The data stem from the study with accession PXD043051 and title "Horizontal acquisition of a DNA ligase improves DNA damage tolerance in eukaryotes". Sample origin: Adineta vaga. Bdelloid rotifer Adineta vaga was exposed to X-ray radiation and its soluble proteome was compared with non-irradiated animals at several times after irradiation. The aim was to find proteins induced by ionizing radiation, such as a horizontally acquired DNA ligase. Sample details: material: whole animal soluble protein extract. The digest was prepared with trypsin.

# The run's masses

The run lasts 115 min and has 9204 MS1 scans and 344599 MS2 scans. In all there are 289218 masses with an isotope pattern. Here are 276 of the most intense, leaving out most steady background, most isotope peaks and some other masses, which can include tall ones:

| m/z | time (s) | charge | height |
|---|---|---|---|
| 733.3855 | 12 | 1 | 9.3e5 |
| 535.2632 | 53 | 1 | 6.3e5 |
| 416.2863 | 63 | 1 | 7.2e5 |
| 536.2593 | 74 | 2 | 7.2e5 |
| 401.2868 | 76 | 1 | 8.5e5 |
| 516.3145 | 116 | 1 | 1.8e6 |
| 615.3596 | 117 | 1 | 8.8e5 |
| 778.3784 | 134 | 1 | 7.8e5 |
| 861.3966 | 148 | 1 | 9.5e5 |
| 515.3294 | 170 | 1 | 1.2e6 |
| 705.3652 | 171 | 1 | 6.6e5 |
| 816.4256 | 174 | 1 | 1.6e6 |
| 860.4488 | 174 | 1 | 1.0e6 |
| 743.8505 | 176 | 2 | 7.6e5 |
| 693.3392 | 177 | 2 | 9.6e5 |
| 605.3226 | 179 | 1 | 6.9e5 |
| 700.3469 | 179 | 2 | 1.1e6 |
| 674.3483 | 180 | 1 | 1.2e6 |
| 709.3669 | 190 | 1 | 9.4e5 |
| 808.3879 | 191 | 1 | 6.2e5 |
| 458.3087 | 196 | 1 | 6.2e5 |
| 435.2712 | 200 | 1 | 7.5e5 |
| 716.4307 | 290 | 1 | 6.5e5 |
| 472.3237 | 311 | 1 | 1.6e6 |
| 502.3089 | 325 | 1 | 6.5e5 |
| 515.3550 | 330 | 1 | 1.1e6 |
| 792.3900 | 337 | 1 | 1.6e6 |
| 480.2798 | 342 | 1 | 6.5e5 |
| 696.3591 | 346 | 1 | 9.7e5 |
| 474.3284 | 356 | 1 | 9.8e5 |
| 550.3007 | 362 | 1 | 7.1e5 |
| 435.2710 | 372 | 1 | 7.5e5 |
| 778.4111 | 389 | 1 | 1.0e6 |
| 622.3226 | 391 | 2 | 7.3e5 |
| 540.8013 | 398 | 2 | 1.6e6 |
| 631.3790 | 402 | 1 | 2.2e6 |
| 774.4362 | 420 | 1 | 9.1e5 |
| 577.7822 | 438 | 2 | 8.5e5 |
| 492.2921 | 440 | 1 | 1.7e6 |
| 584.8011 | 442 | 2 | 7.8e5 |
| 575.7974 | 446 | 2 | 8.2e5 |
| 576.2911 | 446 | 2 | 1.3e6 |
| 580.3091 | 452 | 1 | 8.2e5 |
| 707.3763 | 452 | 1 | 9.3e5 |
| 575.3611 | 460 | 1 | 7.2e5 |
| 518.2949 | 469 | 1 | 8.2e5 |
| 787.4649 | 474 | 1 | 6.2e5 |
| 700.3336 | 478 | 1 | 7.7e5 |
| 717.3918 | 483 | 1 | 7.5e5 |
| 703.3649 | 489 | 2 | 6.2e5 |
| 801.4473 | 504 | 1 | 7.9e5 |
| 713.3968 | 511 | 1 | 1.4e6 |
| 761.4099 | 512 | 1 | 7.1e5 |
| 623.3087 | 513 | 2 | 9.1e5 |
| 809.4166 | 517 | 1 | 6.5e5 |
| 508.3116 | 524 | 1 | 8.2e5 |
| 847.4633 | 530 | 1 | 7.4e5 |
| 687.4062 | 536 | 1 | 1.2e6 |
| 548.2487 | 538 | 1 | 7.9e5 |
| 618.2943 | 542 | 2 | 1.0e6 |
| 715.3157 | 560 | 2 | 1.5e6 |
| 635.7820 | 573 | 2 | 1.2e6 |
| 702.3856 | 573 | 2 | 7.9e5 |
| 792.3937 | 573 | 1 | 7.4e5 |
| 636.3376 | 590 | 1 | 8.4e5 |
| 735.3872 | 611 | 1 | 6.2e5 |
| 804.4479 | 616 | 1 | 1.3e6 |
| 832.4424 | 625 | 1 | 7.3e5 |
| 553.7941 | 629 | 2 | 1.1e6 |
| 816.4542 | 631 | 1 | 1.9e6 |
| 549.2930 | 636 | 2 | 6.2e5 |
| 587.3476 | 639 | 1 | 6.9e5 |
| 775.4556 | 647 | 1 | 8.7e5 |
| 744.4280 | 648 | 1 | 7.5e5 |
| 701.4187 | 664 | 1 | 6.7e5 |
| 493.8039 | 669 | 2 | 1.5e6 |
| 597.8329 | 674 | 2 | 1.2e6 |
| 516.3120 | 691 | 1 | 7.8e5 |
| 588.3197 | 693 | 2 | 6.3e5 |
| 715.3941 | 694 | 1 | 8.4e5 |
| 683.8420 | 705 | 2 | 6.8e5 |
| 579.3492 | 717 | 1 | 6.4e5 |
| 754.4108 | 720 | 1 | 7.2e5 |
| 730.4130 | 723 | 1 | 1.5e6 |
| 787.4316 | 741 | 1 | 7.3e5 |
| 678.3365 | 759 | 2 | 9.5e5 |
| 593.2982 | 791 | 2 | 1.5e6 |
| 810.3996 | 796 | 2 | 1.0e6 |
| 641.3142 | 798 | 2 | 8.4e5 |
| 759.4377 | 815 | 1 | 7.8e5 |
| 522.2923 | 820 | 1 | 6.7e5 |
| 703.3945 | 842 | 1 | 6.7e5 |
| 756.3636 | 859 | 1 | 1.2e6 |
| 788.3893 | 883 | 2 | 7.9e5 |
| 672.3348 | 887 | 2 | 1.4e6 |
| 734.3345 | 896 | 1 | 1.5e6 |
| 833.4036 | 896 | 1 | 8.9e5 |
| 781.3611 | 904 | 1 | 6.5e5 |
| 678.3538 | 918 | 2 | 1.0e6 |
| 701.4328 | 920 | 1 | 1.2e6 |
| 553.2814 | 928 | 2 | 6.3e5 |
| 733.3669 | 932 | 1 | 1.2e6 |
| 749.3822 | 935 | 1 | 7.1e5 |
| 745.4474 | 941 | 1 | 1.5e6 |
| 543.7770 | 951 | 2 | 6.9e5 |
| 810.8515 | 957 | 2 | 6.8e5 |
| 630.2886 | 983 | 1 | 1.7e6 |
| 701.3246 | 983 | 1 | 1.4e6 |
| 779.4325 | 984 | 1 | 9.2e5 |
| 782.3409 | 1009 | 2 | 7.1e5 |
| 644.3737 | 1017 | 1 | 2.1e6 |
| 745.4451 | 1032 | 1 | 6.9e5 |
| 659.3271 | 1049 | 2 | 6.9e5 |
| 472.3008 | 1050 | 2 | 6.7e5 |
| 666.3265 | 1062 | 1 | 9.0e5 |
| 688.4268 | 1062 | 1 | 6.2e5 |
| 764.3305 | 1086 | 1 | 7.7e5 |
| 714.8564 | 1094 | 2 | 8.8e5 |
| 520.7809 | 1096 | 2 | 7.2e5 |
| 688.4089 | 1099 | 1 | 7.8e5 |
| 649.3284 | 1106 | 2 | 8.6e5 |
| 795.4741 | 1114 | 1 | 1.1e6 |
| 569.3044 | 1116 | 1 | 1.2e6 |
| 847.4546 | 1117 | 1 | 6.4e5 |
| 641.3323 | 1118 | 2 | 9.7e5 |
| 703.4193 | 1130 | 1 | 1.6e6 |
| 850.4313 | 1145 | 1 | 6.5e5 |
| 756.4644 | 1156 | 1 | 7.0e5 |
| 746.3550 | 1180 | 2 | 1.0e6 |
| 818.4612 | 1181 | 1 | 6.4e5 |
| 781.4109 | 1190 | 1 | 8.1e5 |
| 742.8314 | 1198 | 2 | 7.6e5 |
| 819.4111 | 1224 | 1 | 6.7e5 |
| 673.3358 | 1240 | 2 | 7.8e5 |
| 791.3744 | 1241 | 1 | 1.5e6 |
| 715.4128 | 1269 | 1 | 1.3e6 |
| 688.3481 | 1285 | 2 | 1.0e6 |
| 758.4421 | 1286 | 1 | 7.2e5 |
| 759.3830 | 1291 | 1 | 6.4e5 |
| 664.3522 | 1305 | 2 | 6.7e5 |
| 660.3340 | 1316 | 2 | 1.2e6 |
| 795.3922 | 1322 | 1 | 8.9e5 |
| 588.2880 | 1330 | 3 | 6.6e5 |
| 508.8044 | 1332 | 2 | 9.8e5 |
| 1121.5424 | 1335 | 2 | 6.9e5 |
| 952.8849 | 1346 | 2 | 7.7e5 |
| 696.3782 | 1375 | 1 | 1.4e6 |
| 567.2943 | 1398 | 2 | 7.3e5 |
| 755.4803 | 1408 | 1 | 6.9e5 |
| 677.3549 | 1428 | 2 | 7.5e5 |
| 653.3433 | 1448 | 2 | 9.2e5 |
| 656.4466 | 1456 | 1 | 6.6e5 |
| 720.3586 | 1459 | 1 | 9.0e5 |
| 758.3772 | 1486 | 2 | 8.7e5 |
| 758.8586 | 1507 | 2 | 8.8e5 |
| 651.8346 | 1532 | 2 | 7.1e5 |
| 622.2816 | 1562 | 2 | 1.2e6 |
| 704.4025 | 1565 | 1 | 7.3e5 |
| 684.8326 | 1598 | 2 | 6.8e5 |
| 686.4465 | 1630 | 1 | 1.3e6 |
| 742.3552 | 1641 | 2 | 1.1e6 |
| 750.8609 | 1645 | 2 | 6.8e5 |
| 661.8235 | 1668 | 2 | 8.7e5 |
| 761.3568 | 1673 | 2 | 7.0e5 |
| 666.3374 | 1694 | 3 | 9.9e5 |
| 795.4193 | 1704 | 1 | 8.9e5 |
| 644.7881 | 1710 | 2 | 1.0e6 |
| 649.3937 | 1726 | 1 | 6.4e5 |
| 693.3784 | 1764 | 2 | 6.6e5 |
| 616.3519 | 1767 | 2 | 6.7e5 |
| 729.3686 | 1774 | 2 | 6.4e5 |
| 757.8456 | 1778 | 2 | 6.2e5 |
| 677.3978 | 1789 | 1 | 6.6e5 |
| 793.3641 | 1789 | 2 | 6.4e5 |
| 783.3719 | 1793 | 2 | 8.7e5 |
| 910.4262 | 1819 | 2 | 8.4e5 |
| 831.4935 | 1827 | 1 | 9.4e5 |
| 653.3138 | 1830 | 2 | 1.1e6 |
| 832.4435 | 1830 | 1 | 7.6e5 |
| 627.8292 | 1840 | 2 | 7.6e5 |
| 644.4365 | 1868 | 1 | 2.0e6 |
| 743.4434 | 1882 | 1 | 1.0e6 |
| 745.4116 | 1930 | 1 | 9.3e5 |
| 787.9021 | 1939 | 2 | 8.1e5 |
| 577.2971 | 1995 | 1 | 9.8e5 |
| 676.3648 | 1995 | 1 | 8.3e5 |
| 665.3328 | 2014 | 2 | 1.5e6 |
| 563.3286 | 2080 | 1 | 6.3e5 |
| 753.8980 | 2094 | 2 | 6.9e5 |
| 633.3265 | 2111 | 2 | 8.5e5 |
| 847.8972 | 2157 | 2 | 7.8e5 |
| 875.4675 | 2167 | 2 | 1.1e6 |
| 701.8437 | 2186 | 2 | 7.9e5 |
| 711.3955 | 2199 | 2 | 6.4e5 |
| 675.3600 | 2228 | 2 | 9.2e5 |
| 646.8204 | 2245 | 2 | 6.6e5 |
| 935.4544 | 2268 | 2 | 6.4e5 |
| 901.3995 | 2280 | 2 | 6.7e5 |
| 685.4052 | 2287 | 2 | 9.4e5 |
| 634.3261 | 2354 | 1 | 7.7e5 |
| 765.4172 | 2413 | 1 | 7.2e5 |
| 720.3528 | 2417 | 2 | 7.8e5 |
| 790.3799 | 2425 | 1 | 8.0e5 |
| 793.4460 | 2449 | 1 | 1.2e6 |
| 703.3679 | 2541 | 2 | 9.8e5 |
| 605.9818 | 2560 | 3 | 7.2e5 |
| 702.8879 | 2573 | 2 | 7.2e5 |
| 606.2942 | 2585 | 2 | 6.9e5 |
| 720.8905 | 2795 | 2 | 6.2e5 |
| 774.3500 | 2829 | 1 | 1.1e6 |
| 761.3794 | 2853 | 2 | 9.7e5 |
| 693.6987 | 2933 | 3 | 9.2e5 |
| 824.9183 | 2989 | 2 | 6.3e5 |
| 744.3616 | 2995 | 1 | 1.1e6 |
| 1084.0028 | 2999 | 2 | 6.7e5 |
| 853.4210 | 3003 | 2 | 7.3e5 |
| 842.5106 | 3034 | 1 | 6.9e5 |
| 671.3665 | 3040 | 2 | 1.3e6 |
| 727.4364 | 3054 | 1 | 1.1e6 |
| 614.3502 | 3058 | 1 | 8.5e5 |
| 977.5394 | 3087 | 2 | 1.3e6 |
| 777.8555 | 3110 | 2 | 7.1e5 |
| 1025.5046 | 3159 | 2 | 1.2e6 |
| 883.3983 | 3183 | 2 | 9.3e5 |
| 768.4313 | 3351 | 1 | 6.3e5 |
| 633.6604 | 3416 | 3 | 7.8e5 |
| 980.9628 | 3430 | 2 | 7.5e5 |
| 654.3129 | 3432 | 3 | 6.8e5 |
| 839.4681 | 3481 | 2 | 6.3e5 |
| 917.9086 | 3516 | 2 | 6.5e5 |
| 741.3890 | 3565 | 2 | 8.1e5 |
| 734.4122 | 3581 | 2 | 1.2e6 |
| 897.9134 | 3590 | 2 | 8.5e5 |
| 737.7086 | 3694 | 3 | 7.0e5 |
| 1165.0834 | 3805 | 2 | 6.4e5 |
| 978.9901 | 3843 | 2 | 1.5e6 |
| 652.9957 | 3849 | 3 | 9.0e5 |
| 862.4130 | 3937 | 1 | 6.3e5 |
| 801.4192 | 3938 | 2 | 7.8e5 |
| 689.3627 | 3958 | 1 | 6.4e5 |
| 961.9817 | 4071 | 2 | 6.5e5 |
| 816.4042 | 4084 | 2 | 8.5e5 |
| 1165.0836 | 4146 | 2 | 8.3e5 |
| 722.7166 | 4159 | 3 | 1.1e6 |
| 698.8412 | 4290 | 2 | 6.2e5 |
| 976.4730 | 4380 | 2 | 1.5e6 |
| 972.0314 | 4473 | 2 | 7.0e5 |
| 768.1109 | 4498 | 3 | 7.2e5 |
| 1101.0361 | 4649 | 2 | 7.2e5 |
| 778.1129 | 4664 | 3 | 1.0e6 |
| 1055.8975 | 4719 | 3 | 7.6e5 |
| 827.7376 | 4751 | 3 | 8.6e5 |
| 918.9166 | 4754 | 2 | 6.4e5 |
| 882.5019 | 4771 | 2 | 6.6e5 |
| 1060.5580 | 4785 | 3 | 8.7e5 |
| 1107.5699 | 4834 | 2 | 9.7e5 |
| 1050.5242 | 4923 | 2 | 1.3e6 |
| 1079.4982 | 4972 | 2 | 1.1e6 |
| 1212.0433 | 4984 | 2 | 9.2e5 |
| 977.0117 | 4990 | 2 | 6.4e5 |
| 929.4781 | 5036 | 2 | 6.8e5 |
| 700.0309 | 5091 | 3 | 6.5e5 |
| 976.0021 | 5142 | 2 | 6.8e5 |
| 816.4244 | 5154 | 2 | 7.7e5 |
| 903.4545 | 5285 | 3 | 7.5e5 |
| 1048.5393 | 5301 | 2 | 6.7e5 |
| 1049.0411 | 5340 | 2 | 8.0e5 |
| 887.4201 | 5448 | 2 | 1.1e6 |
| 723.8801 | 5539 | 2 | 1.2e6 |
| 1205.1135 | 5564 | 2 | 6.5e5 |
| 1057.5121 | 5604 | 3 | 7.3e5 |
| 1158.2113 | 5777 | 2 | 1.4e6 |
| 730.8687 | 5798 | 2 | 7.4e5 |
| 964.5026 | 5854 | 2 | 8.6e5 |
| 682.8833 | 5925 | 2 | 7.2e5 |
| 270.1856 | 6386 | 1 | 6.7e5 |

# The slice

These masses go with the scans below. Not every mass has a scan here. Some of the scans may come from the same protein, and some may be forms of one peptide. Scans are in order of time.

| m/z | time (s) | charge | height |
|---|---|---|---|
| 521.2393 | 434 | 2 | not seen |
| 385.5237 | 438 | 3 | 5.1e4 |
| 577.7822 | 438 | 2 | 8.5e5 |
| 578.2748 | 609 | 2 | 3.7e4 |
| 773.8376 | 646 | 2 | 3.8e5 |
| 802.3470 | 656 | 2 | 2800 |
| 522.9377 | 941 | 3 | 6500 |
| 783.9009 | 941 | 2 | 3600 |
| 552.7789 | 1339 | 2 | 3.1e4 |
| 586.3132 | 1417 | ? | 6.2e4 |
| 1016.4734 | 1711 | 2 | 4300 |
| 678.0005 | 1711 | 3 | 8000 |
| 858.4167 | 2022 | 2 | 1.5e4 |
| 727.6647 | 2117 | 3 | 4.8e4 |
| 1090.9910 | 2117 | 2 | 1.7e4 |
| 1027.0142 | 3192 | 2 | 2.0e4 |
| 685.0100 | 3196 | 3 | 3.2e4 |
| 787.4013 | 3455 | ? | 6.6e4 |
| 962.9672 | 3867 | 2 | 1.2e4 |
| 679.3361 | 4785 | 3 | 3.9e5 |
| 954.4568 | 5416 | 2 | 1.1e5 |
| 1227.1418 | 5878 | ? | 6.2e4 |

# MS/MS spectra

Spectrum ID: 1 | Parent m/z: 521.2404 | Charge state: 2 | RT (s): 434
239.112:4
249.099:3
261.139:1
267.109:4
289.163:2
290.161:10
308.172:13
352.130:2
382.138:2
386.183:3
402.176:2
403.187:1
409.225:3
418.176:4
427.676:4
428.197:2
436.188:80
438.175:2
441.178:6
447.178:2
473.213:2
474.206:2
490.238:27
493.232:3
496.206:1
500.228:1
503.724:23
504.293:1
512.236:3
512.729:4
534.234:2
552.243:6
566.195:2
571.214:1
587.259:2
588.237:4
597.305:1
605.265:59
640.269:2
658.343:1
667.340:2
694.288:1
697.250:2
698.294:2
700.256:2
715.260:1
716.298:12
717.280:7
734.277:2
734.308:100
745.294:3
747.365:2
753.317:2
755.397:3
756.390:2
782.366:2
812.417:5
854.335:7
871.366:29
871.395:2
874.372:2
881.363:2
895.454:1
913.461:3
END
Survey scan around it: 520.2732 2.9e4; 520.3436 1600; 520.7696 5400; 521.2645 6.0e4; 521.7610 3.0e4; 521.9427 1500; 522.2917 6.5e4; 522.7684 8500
Annotated peaks:
int HE-H2O: 249.099
int HE: 267.109
y2: 289.163
b3-H2O: 290.161
b3: 308.172
int HED: 382.138
y3-NH3: 386.183
y7-NH3++: 427.676
y7++: 436.188
y4-NH3: 473.213
y4: 490.238
p-H2O++: 512.236
p-NH3++: 512.729
b5-H2O: 534.234
b5: 552.243
y5-H2O: 587.259
y5-NH3: 588.237
y5: 605.265
y6-H2O: 716.298
y6-NH3: 717.280
y6: 734.308
b7: 753.317
y7-NH3: 854.335
y7: 871.366
Candidates, best first: {"GIHEDSNNR": "secure"}
Protein: Hsp82 (B3G3X7, Adineta vaga)

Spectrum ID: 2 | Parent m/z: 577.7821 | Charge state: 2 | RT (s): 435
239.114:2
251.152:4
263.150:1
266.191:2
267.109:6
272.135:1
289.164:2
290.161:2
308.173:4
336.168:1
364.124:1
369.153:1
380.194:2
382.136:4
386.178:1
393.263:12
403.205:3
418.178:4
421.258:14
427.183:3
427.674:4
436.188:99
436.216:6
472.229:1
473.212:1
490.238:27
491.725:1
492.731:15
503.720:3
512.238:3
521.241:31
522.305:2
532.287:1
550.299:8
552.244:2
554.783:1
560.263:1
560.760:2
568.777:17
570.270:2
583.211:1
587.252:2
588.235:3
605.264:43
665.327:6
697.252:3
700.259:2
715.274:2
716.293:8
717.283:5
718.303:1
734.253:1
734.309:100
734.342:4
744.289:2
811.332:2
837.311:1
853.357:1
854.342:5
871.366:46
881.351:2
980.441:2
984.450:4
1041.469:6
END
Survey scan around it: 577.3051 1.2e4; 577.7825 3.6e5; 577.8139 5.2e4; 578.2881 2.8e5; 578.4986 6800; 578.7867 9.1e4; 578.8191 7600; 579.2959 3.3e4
Relative to scan 1, the neutral mass is about 113.08 Da heavier. Recurring here: scan 1's y2, y4, y5, y6, y7 and y7++. Moved by the same mass: that scan's b3 to 421.258 (b4 here), b5 to 665.327 (b6 here).
Annotated peaks:
int HE-CO: 239.114
int IH: 251.152
b3-H2O: 266.191
int HE: 267.109
y2-NH3: 272.135
y2: 289.164
int GIH: 308.173
int HED-H2O: 364.124
int IHE: 380.194
int HED: 382.136
y3-NH3: 386.178
a4: 393.263
y3: 403.205
b4: 421.258
y7-H2O++: 427.183
y7-NH3++: 427.674
y7++: 436.188
y4-H2O: 472.229
y4-NH3: 473.212
y4: 490.238
y8++: 492.731
y9-H2O++: 512.238
y9++: 521.241
a5: 522.305
b5-H2O: 532.287
b5: 550.299
p-H2O++: 568.777
y5-H2O: 587.252
y5-NH3: 588.235
y5: 605.264
b6: 665.327
y6-H2O: 716.293
y6-NH3: 717.283
y6: 734.309
b7-H2O: 734.342
y7-H2O: 853.357
y7-NH3: 854.342
y7: 871.366
b9: 980.441
y8: 984.450
y9: 1041.469
Candidates, best first: {"LGIHEDSNNR": "secure"}
Protein: Hsp82 (B3G3X7, Adineta vaga)

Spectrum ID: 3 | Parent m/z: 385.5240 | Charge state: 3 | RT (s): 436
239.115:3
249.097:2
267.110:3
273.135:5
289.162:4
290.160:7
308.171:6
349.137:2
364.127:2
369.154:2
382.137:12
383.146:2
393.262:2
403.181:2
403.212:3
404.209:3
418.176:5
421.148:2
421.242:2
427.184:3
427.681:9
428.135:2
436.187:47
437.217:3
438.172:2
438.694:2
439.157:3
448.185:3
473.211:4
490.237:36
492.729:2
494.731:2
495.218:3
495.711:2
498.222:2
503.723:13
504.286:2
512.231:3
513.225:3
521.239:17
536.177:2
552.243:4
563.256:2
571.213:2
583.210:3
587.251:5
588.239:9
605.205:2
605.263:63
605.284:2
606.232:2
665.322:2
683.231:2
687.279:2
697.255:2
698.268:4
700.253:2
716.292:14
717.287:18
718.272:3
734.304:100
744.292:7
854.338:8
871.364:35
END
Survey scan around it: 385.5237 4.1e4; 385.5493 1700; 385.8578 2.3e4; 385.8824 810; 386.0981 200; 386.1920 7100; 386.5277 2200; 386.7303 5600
The same neutral mass as scan 2, at another charge and at about the same time. Shared peaks include scan 2's y2, y4, y5, y6, y7, y7++, y8++ and y9++.
Annotated peaks:
int HE-CO: 239.115
int HE-H2O: 249.097
int HE: 267.110
y2: 289.162
int GIH: 308.171
int HED-H2O: 364.127
int HED: 382.137
y7-H2O++: 427.184
y7++: 436.187
int GIHE: 437.217
y4-NH3: 473.211
y4: 490.237
y8++: 492.729
int IHED: 495.218
y9-H2O++: 512.231
y9++: 521.239
y5-H2O: 587.251
y5-NH3: 588.239
y5: 605.263
b6: 665.322
y6-H2O: 716.292
y6-NH3: 717.287
y6: 734.304
y7-NH3: 854.338
y7: 871.364
Candidates, best first: {"LGIHEDSNNR": "secure"}
Protein: Hsp82 (B3G3X7, Adineta vaga)

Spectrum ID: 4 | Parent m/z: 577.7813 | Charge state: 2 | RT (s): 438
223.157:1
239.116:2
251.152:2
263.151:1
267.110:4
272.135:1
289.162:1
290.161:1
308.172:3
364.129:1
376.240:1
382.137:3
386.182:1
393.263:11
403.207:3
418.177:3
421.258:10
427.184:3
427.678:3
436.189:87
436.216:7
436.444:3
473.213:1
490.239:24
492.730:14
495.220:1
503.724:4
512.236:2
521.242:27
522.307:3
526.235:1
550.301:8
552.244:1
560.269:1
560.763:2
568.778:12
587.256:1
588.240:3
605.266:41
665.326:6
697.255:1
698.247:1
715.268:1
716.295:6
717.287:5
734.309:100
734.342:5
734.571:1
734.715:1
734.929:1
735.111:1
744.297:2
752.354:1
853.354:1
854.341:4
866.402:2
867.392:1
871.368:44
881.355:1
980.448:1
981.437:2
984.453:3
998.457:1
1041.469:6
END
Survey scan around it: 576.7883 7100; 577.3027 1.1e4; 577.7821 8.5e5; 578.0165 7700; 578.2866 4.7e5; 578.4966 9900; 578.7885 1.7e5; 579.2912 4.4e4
Same precursor as scan 2 and at about the same time. The peaks in common include that scan's y5, y6, y7, y7++, y8, y8++, y9 and y9++.
Annotated peaks:
int IH-CO: 223.157
int HE-CO: 239.116
int IH: 251.152
int HE: 267.110
y2-NH3: 272.135
y2: 289.162
int GIH: 308.172
int HED-H2O: 364.129
int HED: 382.137
y3-NH3: 386.182
a4: 393.263
y3: 403.207
b4: 421.258
y7-H2O++: 427.184
y7-NH3++: 427.678
y7++: 436.189
y4-NH3: 473.213
y4: 490.239
y8++: 492.730
int IHED: 495.220
y9-H2O++: 512.236
y9++: 521.242
a5: 522.307
b5: 550.301
p-H2O++: 568.778
y5-H2O: 587.256
y5-NH3: 588.240
y5: 605.266
b6: 665.326
y6-H2O: 716.295
y6-NH3: 717.287
y6: 734.309
b7-H2O: 734.342
b7: 752.354
y7-H2O: 853.354
y7-NH3: 854.341
b8: 866.402
y7: 871.368
b9: 980.448
y8: 984.453
y9: 1041.469
Candidates, best first: {"LGIHEDSNNR": "secure"}
Protein: Hsp82 (B3G3X7, Adineta vaga)

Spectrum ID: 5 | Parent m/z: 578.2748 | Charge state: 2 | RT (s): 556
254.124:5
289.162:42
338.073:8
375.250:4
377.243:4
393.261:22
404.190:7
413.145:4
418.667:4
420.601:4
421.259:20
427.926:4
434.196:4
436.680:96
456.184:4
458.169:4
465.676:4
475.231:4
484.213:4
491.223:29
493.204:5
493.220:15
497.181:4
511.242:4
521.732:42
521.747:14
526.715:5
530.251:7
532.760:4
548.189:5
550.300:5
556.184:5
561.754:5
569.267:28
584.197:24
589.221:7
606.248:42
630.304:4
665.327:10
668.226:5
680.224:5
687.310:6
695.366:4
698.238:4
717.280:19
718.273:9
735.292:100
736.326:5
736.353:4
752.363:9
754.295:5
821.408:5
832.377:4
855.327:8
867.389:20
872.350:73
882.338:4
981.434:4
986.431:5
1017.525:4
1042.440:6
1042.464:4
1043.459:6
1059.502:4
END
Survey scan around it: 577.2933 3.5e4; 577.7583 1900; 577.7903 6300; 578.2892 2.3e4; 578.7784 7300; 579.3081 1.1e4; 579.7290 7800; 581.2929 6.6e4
Against scan 3, this peptide measures about 0.98 Da heavier. The peaks in common include that scan's b6 and y2. Moved by the same mass, divided by the ion's charge: scan 3's y4 to 491.223, y5 to 606.248, y6 to 735.292, y7 to 872.350, y7++ to 436.680.
Annotated peaks:
y2: 289.162
a4: 393.261
y3: 404.190
b4: 421.259
b8++: 434.196
y7++: 436.680
y8-H2O++: 484.213
y4: 491.223
y8++: 493.220
y9++: 521.732
b5: 550.300
p-H2O++: 569.267
y5-NH3: 589.221
y5: 606.248
b6: 665.327
y6-H2O: 717.280
y6-NH3: 718.273
y6: 735.292
b7: 752.363
y7-NH3: 855.327
b8: 867.389
y7: 872.350
b9: 981.434
y9: 1042.464
Candidates, best first: {"LGIHEDSN[Deamidated]NR": "secure"}
Protein: Hsp82 (B3G3X7, Adineta vaga)

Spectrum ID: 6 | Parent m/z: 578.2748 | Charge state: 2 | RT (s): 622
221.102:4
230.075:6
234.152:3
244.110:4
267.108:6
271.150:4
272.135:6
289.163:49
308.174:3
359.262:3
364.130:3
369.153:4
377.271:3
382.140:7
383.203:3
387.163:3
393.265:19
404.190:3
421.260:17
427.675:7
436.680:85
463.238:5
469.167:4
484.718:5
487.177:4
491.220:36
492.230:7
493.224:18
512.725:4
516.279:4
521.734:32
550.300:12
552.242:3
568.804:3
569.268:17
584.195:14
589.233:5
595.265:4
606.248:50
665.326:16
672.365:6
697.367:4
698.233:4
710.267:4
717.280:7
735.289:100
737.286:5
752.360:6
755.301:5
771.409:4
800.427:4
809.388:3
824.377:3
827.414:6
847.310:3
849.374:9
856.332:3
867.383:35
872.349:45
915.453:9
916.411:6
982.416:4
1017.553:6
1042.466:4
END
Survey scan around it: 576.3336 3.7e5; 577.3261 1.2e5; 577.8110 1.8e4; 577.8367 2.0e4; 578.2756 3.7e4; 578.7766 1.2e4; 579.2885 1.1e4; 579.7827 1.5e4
The same precursor as scan 5. Shared peaks include scan 5's y4, y5, y6, y7, y7++, y8++, y9 and y9++.
Annotated peaks:
int HE: 267.108
y2-H2O: 271.150
y2-NH3: 272.135
y2: 289.163
int GIH: 308.174
int HED: 382.140
y3-NH3: 387.163
a4: 393.265
y3: 404.190
b4: 421.260
y7-H2O++: 427.675
y7++: 436.680
int HEDS: 469.167
y4: 491.220
y8++: 493.224
y9-H2O++: 512.725
y9++: 521.734
b5: 550.300
p-H2O++: 569.268
y5-NH3: 589.233
y5: 606.248
b6: 665.326
y6-H2O: 717.280
y6: 735.289
b7: 752.360
b8-H2O: 849.374
b8: 867.383
y7: 872.349
y9: 1042.466
Candidates, best first: {"LGIHEDSN[Deamidated]NR": "secure"}
Protein: Hsp82 (B3G3X7, Adineta vaga)

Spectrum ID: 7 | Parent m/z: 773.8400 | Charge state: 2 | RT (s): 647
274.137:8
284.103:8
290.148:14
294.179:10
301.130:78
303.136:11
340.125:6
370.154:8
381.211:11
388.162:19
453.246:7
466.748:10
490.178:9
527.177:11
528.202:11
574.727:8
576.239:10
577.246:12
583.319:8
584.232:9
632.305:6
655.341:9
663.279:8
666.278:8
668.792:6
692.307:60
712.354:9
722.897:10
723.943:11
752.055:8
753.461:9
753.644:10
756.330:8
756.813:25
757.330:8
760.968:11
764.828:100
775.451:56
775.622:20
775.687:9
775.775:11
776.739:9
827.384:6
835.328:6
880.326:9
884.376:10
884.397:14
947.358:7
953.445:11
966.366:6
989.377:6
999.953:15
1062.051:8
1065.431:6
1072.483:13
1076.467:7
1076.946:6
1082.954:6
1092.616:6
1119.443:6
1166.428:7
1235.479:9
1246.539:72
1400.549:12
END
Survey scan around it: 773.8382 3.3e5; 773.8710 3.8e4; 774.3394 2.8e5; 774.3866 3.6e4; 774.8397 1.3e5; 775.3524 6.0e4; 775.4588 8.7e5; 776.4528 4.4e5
Annotated peaks:
y2: 294.179
b2: 301.130
b3-H2O: 370.154
y3: 381.211
b3: 388.162
b11-H2O++: 574.727
b5: 576.239
y5: 583.319
b6: 663.279
y13++: 692.307
y6: 712.354
p-H2O++: 764.828
y7: 827.384
b8: 835.328
y8: 884.397
b10: 1065.431
y10: 1072.483
b12-H2O: 1235.479
y12: 1246.539
b13: 1400.549
Candidates, best first: {"YHSSTSGDETTSFK": "secure"}
Protein: Hsp82 (B3G3X7, Adineta vaga)

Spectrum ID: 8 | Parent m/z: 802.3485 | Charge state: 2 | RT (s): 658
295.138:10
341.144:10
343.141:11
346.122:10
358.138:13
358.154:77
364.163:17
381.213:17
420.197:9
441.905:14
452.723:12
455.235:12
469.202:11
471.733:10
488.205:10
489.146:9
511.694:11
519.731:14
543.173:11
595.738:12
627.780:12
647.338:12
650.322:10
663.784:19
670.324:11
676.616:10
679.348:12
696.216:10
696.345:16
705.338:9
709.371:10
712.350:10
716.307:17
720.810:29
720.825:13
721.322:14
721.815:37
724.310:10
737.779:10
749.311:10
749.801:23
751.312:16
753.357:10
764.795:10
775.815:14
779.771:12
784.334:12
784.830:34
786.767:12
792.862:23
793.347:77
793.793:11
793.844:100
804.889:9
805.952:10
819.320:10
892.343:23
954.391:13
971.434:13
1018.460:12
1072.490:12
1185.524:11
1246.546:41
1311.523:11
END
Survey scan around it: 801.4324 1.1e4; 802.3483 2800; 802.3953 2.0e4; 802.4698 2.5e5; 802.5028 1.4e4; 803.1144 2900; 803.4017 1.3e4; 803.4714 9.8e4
Annotated peaks:
int DET: 346.122
b2: 358.154
y3: 381.213
y6: 712.350
y13++: 720.810
p-H2O++: 793.347
p-NH3++: 793.844
b8: 892.343
y9: 971.434
y10: 1072.490
y12: 1246.546
Candidates, best first: {"YH[Carbamidomethyl]SSTSGDETTSFK": "uncertain"}
Protein: Hsp82 (B3G3X7, Adineta vaga), if the peptide is right

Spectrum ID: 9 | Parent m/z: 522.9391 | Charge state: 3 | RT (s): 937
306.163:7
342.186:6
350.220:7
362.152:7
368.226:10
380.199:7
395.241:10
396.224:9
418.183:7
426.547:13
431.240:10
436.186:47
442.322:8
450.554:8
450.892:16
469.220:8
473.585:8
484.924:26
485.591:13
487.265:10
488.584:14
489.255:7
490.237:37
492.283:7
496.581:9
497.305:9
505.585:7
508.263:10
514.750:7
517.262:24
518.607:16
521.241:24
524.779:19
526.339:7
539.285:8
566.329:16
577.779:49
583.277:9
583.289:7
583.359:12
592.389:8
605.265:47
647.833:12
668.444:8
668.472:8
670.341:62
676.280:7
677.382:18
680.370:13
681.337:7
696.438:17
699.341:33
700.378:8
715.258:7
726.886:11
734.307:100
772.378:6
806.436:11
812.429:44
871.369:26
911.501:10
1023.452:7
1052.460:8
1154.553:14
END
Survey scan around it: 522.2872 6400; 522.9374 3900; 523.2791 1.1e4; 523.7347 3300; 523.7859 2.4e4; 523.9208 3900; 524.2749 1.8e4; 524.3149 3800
Against scan 3, the neutral mass is about 412.25 Da heavier. Shared peaks include scan 3's y4, y5, y6, y7, y7++ and y9++.
Annotated peaks:
b3-H2O: 395.241
b3-NH3: 396.224
y7++: 436.186
y12+++: 484.924
y4: 490.237
p-NH3+++: 517.262
y9++: 521.241
b4: 526.339
b9++: 539.285
b5-NH3: 566.329
y10++: 577.779
b5: 583.359
y5: 605.265
a6: 668.444
y11++: 670.341
b6: 696.438
y12++: 726.886
y6: 734.307
y7: 871.369
y9-H2O: 1023.452
y10: 1154.553
Candidates, best first: {"NLK[Carbamidomethyl]LGIHEDSNNR": "probable"}
Protein: Hsp82 (B3G3X7, Adineta vaga)

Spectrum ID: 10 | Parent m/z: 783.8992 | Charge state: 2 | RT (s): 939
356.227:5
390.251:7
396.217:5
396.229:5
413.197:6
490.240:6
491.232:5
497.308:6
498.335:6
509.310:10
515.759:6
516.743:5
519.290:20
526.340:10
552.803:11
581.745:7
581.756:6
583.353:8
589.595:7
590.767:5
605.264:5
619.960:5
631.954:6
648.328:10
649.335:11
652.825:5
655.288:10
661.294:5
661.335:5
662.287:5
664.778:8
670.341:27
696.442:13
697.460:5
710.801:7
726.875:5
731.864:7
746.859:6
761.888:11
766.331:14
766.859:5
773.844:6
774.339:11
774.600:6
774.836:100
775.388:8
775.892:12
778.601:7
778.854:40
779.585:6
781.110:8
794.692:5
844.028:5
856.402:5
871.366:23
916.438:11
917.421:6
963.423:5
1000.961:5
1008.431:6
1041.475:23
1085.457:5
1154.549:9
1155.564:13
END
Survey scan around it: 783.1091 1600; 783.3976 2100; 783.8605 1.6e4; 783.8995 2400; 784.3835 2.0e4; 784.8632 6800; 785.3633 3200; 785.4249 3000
Same neutral mass as scan 9, in a different charge state and at about the same time. Shared peaks include scan 9's b5, b6, y4, y5, y7, y10, y11++ and y12++.
Annotated peaks:
int K[Carbamidomethyl]LG: 356.227
b3-NH3: 396.229
y4: 490.240
b4-NH3: 509.310
b4: 526.340
b5: 583.353
y5: 605.264
y11-H2O++: 661.335
y11++: 670.341
b6: 696.442
y12++: 726.875
p-NH3++: 775.388
p-NH3++ isotope: 775.892
y7: 871.366
y9: 1041.475
y10: 1154.549
Candidates, best first: {"NLK[Carbamidomethyl]LGIHEDSNNR": "favoured"}
Protein: Hsp82 (B3G3X7, Adineta vaga), if the peptide is right

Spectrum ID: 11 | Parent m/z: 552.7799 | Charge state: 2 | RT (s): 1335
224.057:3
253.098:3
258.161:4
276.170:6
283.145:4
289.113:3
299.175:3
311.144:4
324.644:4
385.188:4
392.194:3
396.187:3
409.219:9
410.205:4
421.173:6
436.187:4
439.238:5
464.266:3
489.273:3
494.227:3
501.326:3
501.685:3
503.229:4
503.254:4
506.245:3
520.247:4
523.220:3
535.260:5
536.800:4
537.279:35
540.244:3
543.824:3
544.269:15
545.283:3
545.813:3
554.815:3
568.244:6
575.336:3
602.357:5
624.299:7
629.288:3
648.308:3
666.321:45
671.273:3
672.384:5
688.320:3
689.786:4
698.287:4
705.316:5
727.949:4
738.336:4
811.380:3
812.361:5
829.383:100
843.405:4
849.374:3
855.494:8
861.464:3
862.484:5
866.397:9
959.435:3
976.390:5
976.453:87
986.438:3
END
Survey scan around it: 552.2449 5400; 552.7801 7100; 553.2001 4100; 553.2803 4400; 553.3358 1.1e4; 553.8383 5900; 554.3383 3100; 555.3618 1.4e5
Annotated peaks:
b2-H2O: 258.161
b2: 276.170
y3-NH3: 392.194
y3: 409.219
int YEQ: 421.173
b3: 439.238
y4-NH3: 520.247
y4: 537.279
p-NH3++: 544.269
int FYEQ: 568.244
y5-H2O: 648.308
y5: 666.321
y6-H2O: 811.380
y6-NH3: 812.361
y6: 829.383
b6: 843.405
y7: 976.453
Candidates, best first: {"KFYEQFSR": "secure"}
Protein: Hsp82 (B3G3X7, Adineta vaga)

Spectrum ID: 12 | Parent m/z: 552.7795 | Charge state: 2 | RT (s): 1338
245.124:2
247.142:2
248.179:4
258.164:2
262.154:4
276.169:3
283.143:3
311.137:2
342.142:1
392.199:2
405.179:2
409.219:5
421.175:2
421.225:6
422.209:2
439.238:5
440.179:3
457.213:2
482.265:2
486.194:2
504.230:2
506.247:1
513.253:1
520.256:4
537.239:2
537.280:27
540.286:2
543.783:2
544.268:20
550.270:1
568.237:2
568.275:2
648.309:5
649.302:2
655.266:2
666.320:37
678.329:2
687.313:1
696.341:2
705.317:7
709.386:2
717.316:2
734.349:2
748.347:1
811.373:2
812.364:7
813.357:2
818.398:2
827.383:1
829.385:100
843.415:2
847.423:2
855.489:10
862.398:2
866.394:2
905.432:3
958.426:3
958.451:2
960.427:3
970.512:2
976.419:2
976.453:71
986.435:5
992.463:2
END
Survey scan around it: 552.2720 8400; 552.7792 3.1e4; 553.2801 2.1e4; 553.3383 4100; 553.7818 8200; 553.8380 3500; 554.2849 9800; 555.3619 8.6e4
The same precursor as scan 11 and at about the same time. The peaks in common include that scan's b2, b3, b6, y3, y4, y5, y6 and y7.
Annotated peaks:
y2-NH3: 245.124
a2: 248.179
b2-H2O: 258.164
y2: 262.154
b2: 276.169
int FY-CO: 283.143
int FY: 311.137
y3-NH3: 392.199
int EQF: 405.179
y3: 409.219
int YEQ: 421.175
b3-H2O: 421.225
b6++: 422.209
b3: 439.238
int FYE: 440.179
b7-NH3++: 457.213
y4-NH3: 520.256
y4: 537.280
a4: 540.286
p-NH3++: 544.268
b4-H2O: 550.270
b4: 568.275
y5-H2O: 648.309
y5-NH3: 649.302
y5: 666.320
b5-H2O: 678.329
b5: 696.341
y6-H2O: 811.373
y6-NH3: 812.364
y6: 829.385
b6: 843.415
y7-H2O: 958.451
y7: 976.453
Candidates, best first: {"KFYEQFSR": "secure"}
Protein: Hsp82 (B3G3X7, Adineta vaga)

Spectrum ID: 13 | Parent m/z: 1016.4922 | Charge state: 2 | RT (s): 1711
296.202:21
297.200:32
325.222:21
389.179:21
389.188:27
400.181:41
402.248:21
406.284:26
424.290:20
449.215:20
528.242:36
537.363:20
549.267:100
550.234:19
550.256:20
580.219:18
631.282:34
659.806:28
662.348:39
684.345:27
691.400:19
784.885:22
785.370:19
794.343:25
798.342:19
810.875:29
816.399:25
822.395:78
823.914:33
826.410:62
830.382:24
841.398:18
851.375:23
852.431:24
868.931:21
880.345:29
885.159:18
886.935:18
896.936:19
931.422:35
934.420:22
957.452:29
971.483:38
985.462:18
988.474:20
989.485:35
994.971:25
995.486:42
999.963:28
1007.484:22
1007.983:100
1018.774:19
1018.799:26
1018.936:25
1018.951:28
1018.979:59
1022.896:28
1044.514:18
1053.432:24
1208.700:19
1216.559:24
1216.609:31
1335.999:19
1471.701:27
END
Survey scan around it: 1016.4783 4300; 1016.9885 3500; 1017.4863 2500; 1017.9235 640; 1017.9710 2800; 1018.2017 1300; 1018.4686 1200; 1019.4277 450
Annotated peaks:
b3: 389.188
y5: 549.267
b5: 631.282
y6: 662.348
b6: 816.399
y13++: 822.395
y14++: 886.935
b7: 931.422
y8: 988.474
p-H2O++: 1007.484
p-NH3++: 1007.983
b8: 1044.514
y10: 1216.609
Candidates, best first: {"MKENQK[Carbamidomethyl]DIYYITGESR": "probable"}
Protein: Hsp82 (B3G3X7, Adineta vaga)

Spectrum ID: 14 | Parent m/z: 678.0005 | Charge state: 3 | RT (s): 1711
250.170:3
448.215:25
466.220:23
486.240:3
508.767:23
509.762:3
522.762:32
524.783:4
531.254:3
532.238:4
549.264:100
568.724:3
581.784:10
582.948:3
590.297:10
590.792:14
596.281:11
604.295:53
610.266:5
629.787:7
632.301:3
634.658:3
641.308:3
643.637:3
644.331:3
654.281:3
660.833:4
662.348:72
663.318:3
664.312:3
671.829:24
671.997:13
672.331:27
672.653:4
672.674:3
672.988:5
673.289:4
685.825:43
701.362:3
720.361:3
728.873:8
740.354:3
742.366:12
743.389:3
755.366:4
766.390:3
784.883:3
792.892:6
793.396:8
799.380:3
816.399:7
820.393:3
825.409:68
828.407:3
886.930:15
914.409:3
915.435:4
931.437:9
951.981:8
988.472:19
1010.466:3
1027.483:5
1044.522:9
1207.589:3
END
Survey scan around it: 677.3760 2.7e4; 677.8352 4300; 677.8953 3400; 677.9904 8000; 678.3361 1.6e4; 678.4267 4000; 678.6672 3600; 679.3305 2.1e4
The same neutral mass as scan 13, at another charge and at about the same time. Recurring here: scan 13's b6, b7, b8, y5, y6, y8 and y14++.
Annotated peaks:
y4: 448.215
b7++: 466.220
b8++: 522.762
y5-H2O: 531.254
y5-NH3: 532.238
y5: 549.264
b9++: 604.295
y6-H2O: 644.331
y6: 662.348
p-H2O+++: 671.997
p-NH3+++: 672.331
b10++: 685.825
y11++: 701.362
b11++: 742.366
b12++: 792.892
b12++ isotope: 793.396
b6-NH3: 799.380
b6: 816.399
y7: 825.409
y14++: 886.930
b7-NH3: 914.409
b7: 931.437
y8: 988.472
b8-NH3: 1027.483
b8: 1044.522
b9: 1207.589
Candidates, best first: {"MKENQK[Carbamidomethyl]DIYYITGESR": "probable"}
Protein: Hsp82 (B3G3X7, Adineta vaga)

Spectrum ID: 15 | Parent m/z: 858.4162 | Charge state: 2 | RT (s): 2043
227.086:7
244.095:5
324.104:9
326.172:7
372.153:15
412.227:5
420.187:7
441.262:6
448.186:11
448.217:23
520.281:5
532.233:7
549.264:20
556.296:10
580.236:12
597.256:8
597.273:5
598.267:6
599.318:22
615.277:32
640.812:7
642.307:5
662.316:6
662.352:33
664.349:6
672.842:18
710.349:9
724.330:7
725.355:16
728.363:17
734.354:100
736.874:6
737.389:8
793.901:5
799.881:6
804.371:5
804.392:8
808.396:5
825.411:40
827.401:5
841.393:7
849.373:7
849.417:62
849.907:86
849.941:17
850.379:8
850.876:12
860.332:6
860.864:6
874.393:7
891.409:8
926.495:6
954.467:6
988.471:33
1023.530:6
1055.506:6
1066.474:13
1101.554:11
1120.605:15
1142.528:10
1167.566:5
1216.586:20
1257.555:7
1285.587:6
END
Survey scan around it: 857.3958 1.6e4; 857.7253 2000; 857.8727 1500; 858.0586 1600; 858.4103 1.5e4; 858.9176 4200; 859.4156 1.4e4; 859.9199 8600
Relative to scan 13, the neutral mass is about 316.15 Da lighter. The peaks in common include that scan's y5, y6, y8 and y10. Shifted by that mass: that scan's b7 to 615.277 (b5 here), b8 to 728.363 (b6 here).
Annotated peaks:
b2: 244.095
b3: 372.153
y4: 448.217
int KDIY: 520.281
y5-NH3: 532.233
y5: 549.264
b5-H2O: 597.256
b5: 615.277
y6: 662.352
y11++: 672.842
b6-H2O: 710.349
b6: 728.363
y12++: 736.874
y13++: 793.901
y7-NH3: 808.396
y7: 825.411
p-H2O++: 849.417
p-NH3++: 849.907
b7-NH3: 874.393
b7: 891.409
y8: 988.471
y9: 1101.554
b9: 1167.566
y10: 1216.586
Candidates, best first: {"ENQKDIYYITGESR": "secure"}
Protein: Hsp82 (B3G3X7, Adineta vaga)

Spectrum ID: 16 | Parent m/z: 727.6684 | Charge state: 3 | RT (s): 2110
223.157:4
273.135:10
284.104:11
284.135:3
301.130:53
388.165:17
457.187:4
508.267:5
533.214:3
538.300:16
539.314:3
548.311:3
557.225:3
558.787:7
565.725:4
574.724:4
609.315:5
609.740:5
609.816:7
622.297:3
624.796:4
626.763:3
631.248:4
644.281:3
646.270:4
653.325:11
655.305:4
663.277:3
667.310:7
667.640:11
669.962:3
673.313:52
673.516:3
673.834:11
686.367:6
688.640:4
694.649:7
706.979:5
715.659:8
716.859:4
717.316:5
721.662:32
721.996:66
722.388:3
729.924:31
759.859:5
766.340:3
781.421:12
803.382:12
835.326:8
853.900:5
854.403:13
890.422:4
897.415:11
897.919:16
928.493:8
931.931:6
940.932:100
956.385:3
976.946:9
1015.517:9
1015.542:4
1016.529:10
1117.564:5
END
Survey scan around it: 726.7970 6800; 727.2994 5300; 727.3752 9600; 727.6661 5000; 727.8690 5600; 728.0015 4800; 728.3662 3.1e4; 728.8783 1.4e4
Relative to scan 7, the neutral mass is about 634.32 Da heavier. Shared peaks include that scan's b2, b3, b6 and b8. Moved by the same mass: that scan's y2 to 928.493 (y7 here), y3 to 1015.517 (y8 here).
Annotated peaks:
a2: 273.135
b2: 301.130
b3: 388.165
b4-H2O: 457.187
y8++: 508.267
b10++: 533.214
y4: 538.300
y9++: 558.787
b11-H2O++: 574.724
y10++: 609.315
y10++ isotope: 609.816
y5: 653.325
b6: 663.277
y18+++: 673.313
y11++: 673.834
p-H2O+++: 721.662
p-NH3+++: 721.996
y13++: 759.859
y6: 781.421
y14++: 803.382
b8: 835.326
y15++: 853.900
y16++: 897.415
y16++ isotope: 897.919
y7: 928.493
y17-H2O++: 931.931
y17++: 940.932
y8: 1015.517
y8 isotope: 1016.529
Candidates, best first: {"YHSSTSGDETTSFKDYISR": "secure"}
Protein: Hsp82 (B3G3X7, Adineta vaga)

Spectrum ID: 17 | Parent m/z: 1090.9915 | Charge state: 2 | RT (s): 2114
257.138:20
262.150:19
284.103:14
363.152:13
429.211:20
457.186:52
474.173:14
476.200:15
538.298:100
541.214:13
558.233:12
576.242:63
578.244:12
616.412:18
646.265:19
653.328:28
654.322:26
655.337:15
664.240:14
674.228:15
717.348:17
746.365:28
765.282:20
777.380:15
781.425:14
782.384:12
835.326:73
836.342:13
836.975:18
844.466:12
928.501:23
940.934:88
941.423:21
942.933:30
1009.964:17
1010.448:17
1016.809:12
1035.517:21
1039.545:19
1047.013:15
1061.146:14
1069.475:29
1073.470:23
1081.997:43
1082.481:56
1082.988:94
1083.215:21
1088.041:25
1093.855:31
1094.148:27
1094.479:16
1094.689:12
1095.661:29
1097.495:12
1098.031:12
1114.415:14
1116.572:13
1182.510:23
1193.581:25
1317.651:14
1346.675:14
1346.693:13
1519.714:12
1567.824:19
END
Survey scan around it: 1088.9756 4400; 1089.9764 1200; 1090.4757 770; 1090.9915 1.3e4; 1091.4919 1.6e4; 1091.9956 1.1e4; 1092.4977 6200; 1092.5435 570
The same neutral mass as scan 16, in a different charge state and at about the same time. The peaks in common include scan 16's b8, y4, y5, y6, y7 and y17++.
Annotated peaks:
y2: 262.150
int SSTS: 363.152
b4-H2O: 457.186
y4: 538.298
b5-H2O: 558.233
b5: 576.242
y5: 653.328
y6: 781.425
b8: 835.326
y7: 928.501
y17++: 940.934
p-H2O++: 1081.997
p-NH3++: 1082.481
p-NH3++ isotope: 1082.988
y9: 1116.572
y11: 1346.675
Candidates, best first: {"YHSSTSGDETTSFKDYISR": "secure"}
Protein: Hsp82 (B3G3X7, Adineta vaga)

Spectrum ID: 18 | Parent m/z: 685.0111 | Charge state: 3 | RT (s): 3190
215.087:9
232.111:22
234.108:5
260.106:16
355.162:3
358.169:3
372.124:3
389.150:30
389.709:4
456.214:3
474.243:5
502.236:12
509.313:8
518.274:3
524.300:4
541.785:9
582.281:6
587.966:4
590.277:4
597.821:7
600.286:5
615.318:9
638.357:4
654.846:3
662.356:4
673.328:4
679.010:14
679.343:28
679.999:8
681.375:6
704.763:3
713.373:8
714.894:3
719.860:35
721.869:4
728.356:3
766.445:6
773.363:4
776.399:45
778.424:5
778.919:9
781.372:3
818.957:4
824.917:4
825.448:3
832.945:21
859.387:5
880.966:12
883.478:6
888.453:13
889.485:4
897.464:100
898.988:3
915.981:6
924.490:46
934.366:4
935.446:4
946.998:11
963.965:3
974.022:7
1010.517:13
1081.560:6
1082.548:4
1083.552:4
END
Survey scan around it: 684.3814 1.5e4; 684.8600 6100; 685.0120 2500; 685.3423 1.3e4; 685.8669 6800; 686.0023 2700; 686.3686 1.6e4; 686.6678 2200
Annotated peaks:
a2: 232.111
b2: 260.106
b3: 389.150
b4: 502.236
y4: 509.313
y10++: 597.821
b5: 615.318
y5: 638.357
y11++: 662.356
p-H2O+++: 679.010
p-NH3+++: 679.343
y12++: 719.860
y6: 766.445
y13++: 776.399
y14++: 832.945
b7: 859.387
y15-H2O++: 888.453
y15++: 897.464
y16++: 946.998
y8: 1010.517
y9: 1081.560
Candidates, best first: {"C[Carbamidomethyl]VELIDEIAEDKESFKK": "secure"}
Protein: Hsp82 (B3G3X7, Adineta vaga)

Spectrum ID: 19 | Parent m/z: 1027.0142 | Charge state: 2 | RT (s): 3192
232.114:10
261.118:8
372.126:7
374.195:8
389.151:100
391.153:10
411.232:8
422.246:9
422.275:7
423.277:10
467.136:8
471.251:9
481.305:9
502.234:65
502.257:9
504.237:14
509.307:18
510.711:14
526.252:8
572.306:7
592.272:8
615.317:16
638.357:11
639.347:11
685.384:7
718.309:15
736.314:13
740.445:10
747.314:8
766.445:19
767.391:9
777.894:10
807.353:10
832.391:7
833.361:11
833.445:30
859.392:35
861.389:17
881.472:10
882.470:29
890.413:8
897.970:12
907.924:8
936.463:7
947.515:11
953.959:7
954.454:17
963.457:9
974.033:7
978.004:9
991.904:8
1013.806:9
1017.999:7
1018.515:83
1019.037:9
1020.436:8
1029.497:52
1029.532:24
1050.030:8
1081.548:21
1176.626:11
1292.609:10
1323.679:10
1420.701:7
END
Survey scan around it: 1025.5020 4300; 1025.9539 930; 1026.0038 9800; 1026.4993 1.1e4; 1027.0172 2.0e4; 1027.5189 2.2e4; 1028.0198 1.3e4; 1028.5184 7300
The same neutral mass as scan 18, in a different charge state and at about the same time. Recurring here: scan 18's b3, b4, b5, b7, y4, y5, y6 and y9.
Annotated peaks:
a2: 232.114
b3: 389.151
y3: 422.275
b4: 502.234
y4: 509.307
b5: 615.317
y5: 638.357
y6: 766.445
y13-H2O++: 767.391
b7: 859.392
y7: 881.472
b16++: 953.959
b8-H2O: 954.454
p-H2O++: 1017.999
y9: 1081.548
y10-H2O: 1176.626
y11: 1323.679
y12-H2O: 1420.701
Candidates, best first: {"C[Carbamidomethyl]VELIDEIAEDKESFKK": "secure"}
Protein: Hsp82 (B3G3X7, Adineta vaga)

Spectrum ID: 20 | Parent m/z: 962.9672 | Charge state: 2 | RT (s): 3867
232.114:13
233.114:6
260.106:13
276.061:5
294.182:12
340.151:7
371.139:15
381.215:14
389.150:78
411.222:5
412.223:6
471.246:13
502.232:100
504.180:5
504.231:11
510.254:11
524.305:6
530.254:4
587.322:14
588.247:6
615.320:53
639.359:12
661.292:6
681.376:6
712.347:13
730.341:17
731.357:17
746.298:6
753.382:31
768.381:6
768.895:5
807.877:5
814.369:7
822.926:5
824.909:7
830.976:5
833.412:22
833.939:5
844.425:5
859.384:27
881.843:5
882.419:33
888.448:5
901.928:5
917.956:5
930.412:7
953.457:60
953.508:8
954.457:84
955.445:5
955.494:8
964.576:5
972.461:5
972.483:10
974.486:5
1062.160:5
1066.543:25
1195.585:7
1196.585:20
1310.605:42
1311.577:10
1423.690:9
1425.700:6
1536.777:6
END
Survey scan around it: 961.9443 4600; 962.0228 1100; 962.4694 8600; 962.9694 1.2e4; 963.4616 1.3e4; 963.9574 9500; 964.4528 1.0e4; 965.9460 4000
Against scan 18, this peptide measures about 128.09 Da lighter. Recurring here: that scan's b2, b3, b4, b5 and b7. Shifted by that mass, divided by the ion's charge: that scan's y4 to 381.215 (y3 here), y5 to 510.254 (y4 here), y8 to 882.419 (y7 here), y9 to 953.457 (y8 here), y13++ to 712.347 (y12++ here).
Annotated peaks:
a2: 232.114
b2: 260.106
y2: 294.182
b3-H2O: 371.139
y3: 381.215
b3: 389.150
int ELID: 471.246
b4: 502.232
y4: 510.254
a5: 587.322
b5: 615.320
y12++: 712.347
b6: 730.341
y6: 753.382
y13++: 768.895
b14-NH3++: 807.877
y14-NH3++: 824.909
y14++: 833.412
b7: 859.384
y7: 882.419
y8: 953.457
p-NH3++: 954.457
b8: 972.461
y9: 1066.543
y10: 1195.585
y11: 1310.605
y12: 1423.690
y13: 1536.777
Candidates, best first: {"C[Carbamidomethyl]VELIDEIAEDKESFK": "secure"}
Protein: Hsp82 (B3G3X7, Adineta vaga)

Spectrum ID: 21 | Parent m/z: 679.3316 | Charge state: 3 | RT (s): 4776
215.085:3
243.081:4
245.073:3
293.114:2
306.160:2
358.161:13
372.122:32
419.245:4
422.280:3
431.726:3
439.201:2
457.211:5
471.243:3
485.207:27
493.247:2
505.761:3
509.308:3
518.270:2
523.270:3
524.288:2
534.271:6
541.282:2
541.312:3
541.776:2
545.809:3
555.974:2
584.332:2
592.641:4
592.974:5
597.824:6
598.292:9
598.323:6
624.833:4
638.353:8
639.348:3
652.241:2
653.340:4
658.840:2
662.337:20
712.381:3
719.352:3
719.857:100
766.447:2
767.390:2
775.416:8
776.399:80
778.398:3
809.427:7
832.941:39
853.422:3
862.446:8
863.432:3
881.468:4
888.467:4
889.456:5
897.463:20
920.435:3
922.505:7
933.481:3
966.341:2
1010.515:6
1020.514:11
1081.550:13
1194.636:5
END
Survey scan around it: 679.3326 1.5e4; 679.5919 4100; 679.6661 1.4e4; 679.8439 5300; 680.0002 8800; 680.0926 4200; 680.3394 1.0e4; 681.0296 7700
Against scan 18, this peptide measures about 17.04 Da lighter. Shared peaks include scan 18's y6, y8, y9, y10++, y12++, y13++, y14++ and y15++. Moved by the same mass: that scan's b4 to 485.207, b5 to 598.292.
Annotated peaks:
a2: 215.085
b2: 243.081
int IDE: 358.161
b3: 372.122
y3: 422.280
a4: 457.211
int ELID: 471.243
b4: 485.207
y8++: 505.761
y4: 509.308
y9++: 541.282
y10++: 597.824
b5: 598.292
y10++ isotope: 598.323
y5: 638.353
y11-H2O++: 653.340
y11++: 662.337
y12++: 719.857
y6: 766.447
y13-H2O++: 767.390
y13++: 776.399
y14++: 832.941
y7: 881.468
y15++: 897.463
y8: 1010.515
y9: 1081.550
y10: 1194.636
Candidates, best first: {"C[Pyro-carbamidomethyl]VELIDEIAEDKESFKK": "favoured"}
Protein: Hsp82 (B3G3X7, Adineta vaga), if the peptide is right

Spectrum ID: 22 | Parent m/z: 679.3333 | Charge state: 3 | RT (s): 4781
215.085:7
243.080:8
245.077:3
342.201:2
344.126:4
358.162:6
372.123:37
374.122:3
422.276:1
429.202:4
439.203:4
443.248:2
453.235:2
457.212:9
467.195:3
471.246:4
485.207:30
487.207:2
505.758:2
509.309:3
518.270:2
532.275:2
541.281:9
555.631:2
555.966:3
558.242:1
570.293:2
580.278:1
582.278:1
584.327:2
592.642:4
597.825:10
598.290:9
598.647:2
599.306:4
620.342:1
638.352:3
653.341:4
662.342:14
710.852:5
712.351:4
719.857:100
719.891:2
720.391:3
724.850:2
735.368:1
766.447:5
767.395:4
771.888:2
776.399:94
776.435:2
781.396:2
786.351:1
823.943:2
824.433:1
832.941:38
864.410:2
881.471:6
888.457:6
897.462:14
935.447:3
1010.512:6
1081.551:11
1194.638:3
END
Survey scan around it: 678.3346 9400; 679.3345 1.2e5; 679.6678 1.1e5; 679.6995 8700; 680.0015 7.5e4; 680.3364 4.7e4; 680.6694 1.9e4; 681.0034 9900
Against scan 18, the neutral mass is about 17.03 Da lighter. The peaks in common include scan 18's y8, y9, y10++, y11++, y12++, y13++, y14++ and y15++. Moved by the same mass: scan 18's b2 to 243.080, b3 to 372.123, b4 to 485.207, b5 to 598.290.
Annotated peaks:
a2: 215.085
b2: 243.080
int DE: 245.077
int VEL: 342.201
a3: 344.126
int IDE: 358.162
b3: 372.123
y3: 422.276
int DEIA: 429.202
a4: 457.212
b4-H2O: 467.195
int ELID: 471.246
b4: 485.207
y8++: 505.758
y4: 509.309
y9-H2O++: 532.275
y9++: 541.281
y14+++: 555.631
y14+++ isotope: 555.966
a5: 570.293
b5-H2O: 580.278
y10++: 597.825
b5: 598.290
y15+++: 598.647
y5-H2O: 620.342
y5: 638.352
y11-H2O++: 653.341
y11++: 662.342
y12-H2O++: 710.852
y12++: 719.857
y6: 766.447
y13-H2O++: 767.395
y13++: 776.399
y14-H2O++: 823.943
y14-NH3++: 824.433
y14++: 832.941
y7: 881.471
y15-H2O++: 888.457
y15++: 897.462
y8: 1010.512
y9: 1081.551
y10: 1194.638
Candidates, best first: {"C[Pyro-carbamidomethyl]VELIDEIAEDKESFKK": "favoured"}
Protein: Hsp82 (B3G3X7, Adineta vaga), if the peptide is right

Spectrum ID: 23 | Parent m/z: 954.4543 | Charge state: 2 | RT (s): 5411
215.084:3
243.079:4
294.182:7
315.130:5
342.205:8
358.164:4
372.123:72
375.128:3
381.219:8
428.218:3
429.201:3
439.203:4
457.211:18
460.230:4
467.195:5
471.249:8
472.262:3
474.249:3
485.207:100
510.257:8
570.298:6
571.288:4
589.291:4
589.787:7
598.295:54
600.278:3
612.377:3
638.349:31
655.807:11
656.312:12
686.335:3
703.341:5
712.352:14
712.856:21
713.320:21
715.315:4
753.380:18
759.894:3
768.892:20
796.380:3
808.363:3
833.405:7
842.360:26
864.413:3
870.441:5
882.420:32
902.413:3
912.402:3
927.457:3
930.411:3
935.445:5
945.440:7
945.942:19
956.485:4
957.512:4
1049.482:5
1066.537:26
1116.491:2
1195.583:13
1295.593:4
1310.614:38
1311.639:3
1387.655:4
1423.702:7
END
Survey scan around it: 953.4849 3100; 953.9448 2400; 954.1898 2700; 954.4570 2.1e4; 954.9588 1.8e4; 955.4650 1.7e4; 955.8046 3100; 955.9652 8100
Compared with scan 20, this peptide measures about 17.03 Da lighter. Shared peaks include that scan's y7, y9, y10, y11, y12, y12++, y13++ and y14++. Moved by the same mass: that scan's b2 to 243.079, b3 to 372.123, b4 to 485.207, b5 to 598.295, b6 to 713.320.
Annotated peaks:
a2: 215.084
b2: 243.079
y2: 294.182
int VEL: 342.205
int IDE: 358.164
b3: 372.123
y3: 381.219
int DEIA: 429.201
a4: 457.211
b4-H2O: 467.195
int ELID: 471.249
b4: 485.207
y4: 510.257
a5: 570.298
y10-H2O++: 589.291
y10-NH3++: 589.787
b5: 598.295
y5: 638.349
y11++: 655.807
y11++ isotope: 656.312
y12-H2O++: 703.341
y12++: 712.352
y12++ isotope: 712.856
b6: 713.320
y6: 753.380
y13-H2O++: 759.894
y13++: 768.892
y14++: 833.405
b7: 842.360
y7-H2O: 864.413
y7: 882.420
y8-H2O: 935.445
p-H2O++: 945.440
p-NH3++: 945.942
y9: 1066.537
y10: 1195.583
y11: 1310.614
y12: 1423.702
Candidates, best first: {"C[Pyro-carbamidomethyl]VELIDEIAEDKESFK": "favoured"}
Protein: Hsp82 (B3G3X7, Adineta vaga), if the peptide is right

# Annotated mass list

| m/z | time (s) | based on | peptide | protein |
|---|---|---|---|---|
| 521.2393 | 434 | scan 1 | GIHEDSNNR | Hsp82 (B3G3X7) |
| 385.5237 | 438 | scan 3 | LGIHEDSNNR | Hsp82 (B3G3X7) |
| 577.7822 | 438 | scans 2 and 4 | LGIHEDSNNR | Hsp82 (B3G3X7) |
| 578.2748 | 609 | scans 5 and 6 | LGIHEDSN[Deamidated]NR | Hsp82 (B3G3X7) |
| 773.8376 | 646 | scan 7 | YHSSTSGDETTSFK | Hsp82 (B3G3X7) |
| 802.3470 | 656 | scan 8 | YH[Carbamidomethyl]SSTSGDETTSFK (only a guess) | Hsp82 (B3G3X7), if the peptide is right |
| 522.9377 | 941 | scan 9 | NLK[Carbamidomethyl]LGIHEDSNNR | Hsp82 (B3G3X7) |
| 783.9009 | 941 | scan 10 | NLK[Carbamidomethyl]LGIHEDSNNR (uncertain) | Hsp82 (B3G3X7), if the peptide is right |
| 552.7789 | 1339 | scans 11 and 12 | KFYEQFSR | Hsp82 (B3G3X7) |
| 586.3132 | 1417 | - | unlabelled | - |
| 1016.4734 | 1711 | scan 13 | MKENQK[Carbamidomethyl]DIYYITGESR | Hsp82 (B3G3X7) |
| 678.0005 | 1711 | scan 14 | MKENQK[Carbamidomethyl]DIYYITGESR | Hsp82 (B3G3X7) |
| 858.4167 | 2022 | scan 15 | ENQKDIYYITGESR | Hsp82 (B3G3X7) |
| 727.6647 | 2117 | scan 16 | YHSSTSGDETTSFKDYISR | Hsp82 (B3G3X7) |
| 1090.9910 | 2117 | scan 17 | YHSSTSGDETTSFKDYISR | Hsp82 (B3G3X7) |
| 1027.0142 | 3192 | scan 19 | C[Carbamidomethyl]VELIDEIAEDKESFKK | Hsp82 (B3G3X7) |
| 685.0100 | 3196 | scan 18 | C[Carbamidomethyl]VELIDEIAEDKESFKK | Hsp82 (B3G3X7) |
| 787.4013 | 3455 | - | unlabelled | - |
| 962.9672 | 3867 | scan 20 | C[Carbamidomethyl]VELIDEIAEDKESFK | Hsp82 (B3G3X7) |
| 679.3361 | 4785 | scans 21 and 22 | C[Pyro-carbamidomethyl]VELIDEIAEDKESFKK (uncertain) | Hsp82 (B3G3X7), if the peptide is right |
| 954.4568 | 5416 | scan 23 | C[Pyro-carbamidomethyl]VELIDEIAEDKESFK (uncertain) | Hsp82 (B3G3X7), if the peptide is right |
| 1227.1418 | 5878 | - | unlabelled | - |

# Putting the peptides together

- Scans 1, 2, 3, 4, 5, 6, 7, 9, 11, 12, 13, 14, 15, 16, 17, 18, 19 and 20: 10 peptides of Hsp82 (B3G3X7, Adineta vaga). These scans cover residues 414-450 and 459-493 of its 734 residues. Scans 8, 10, 21, 22 and 23 may belong here too.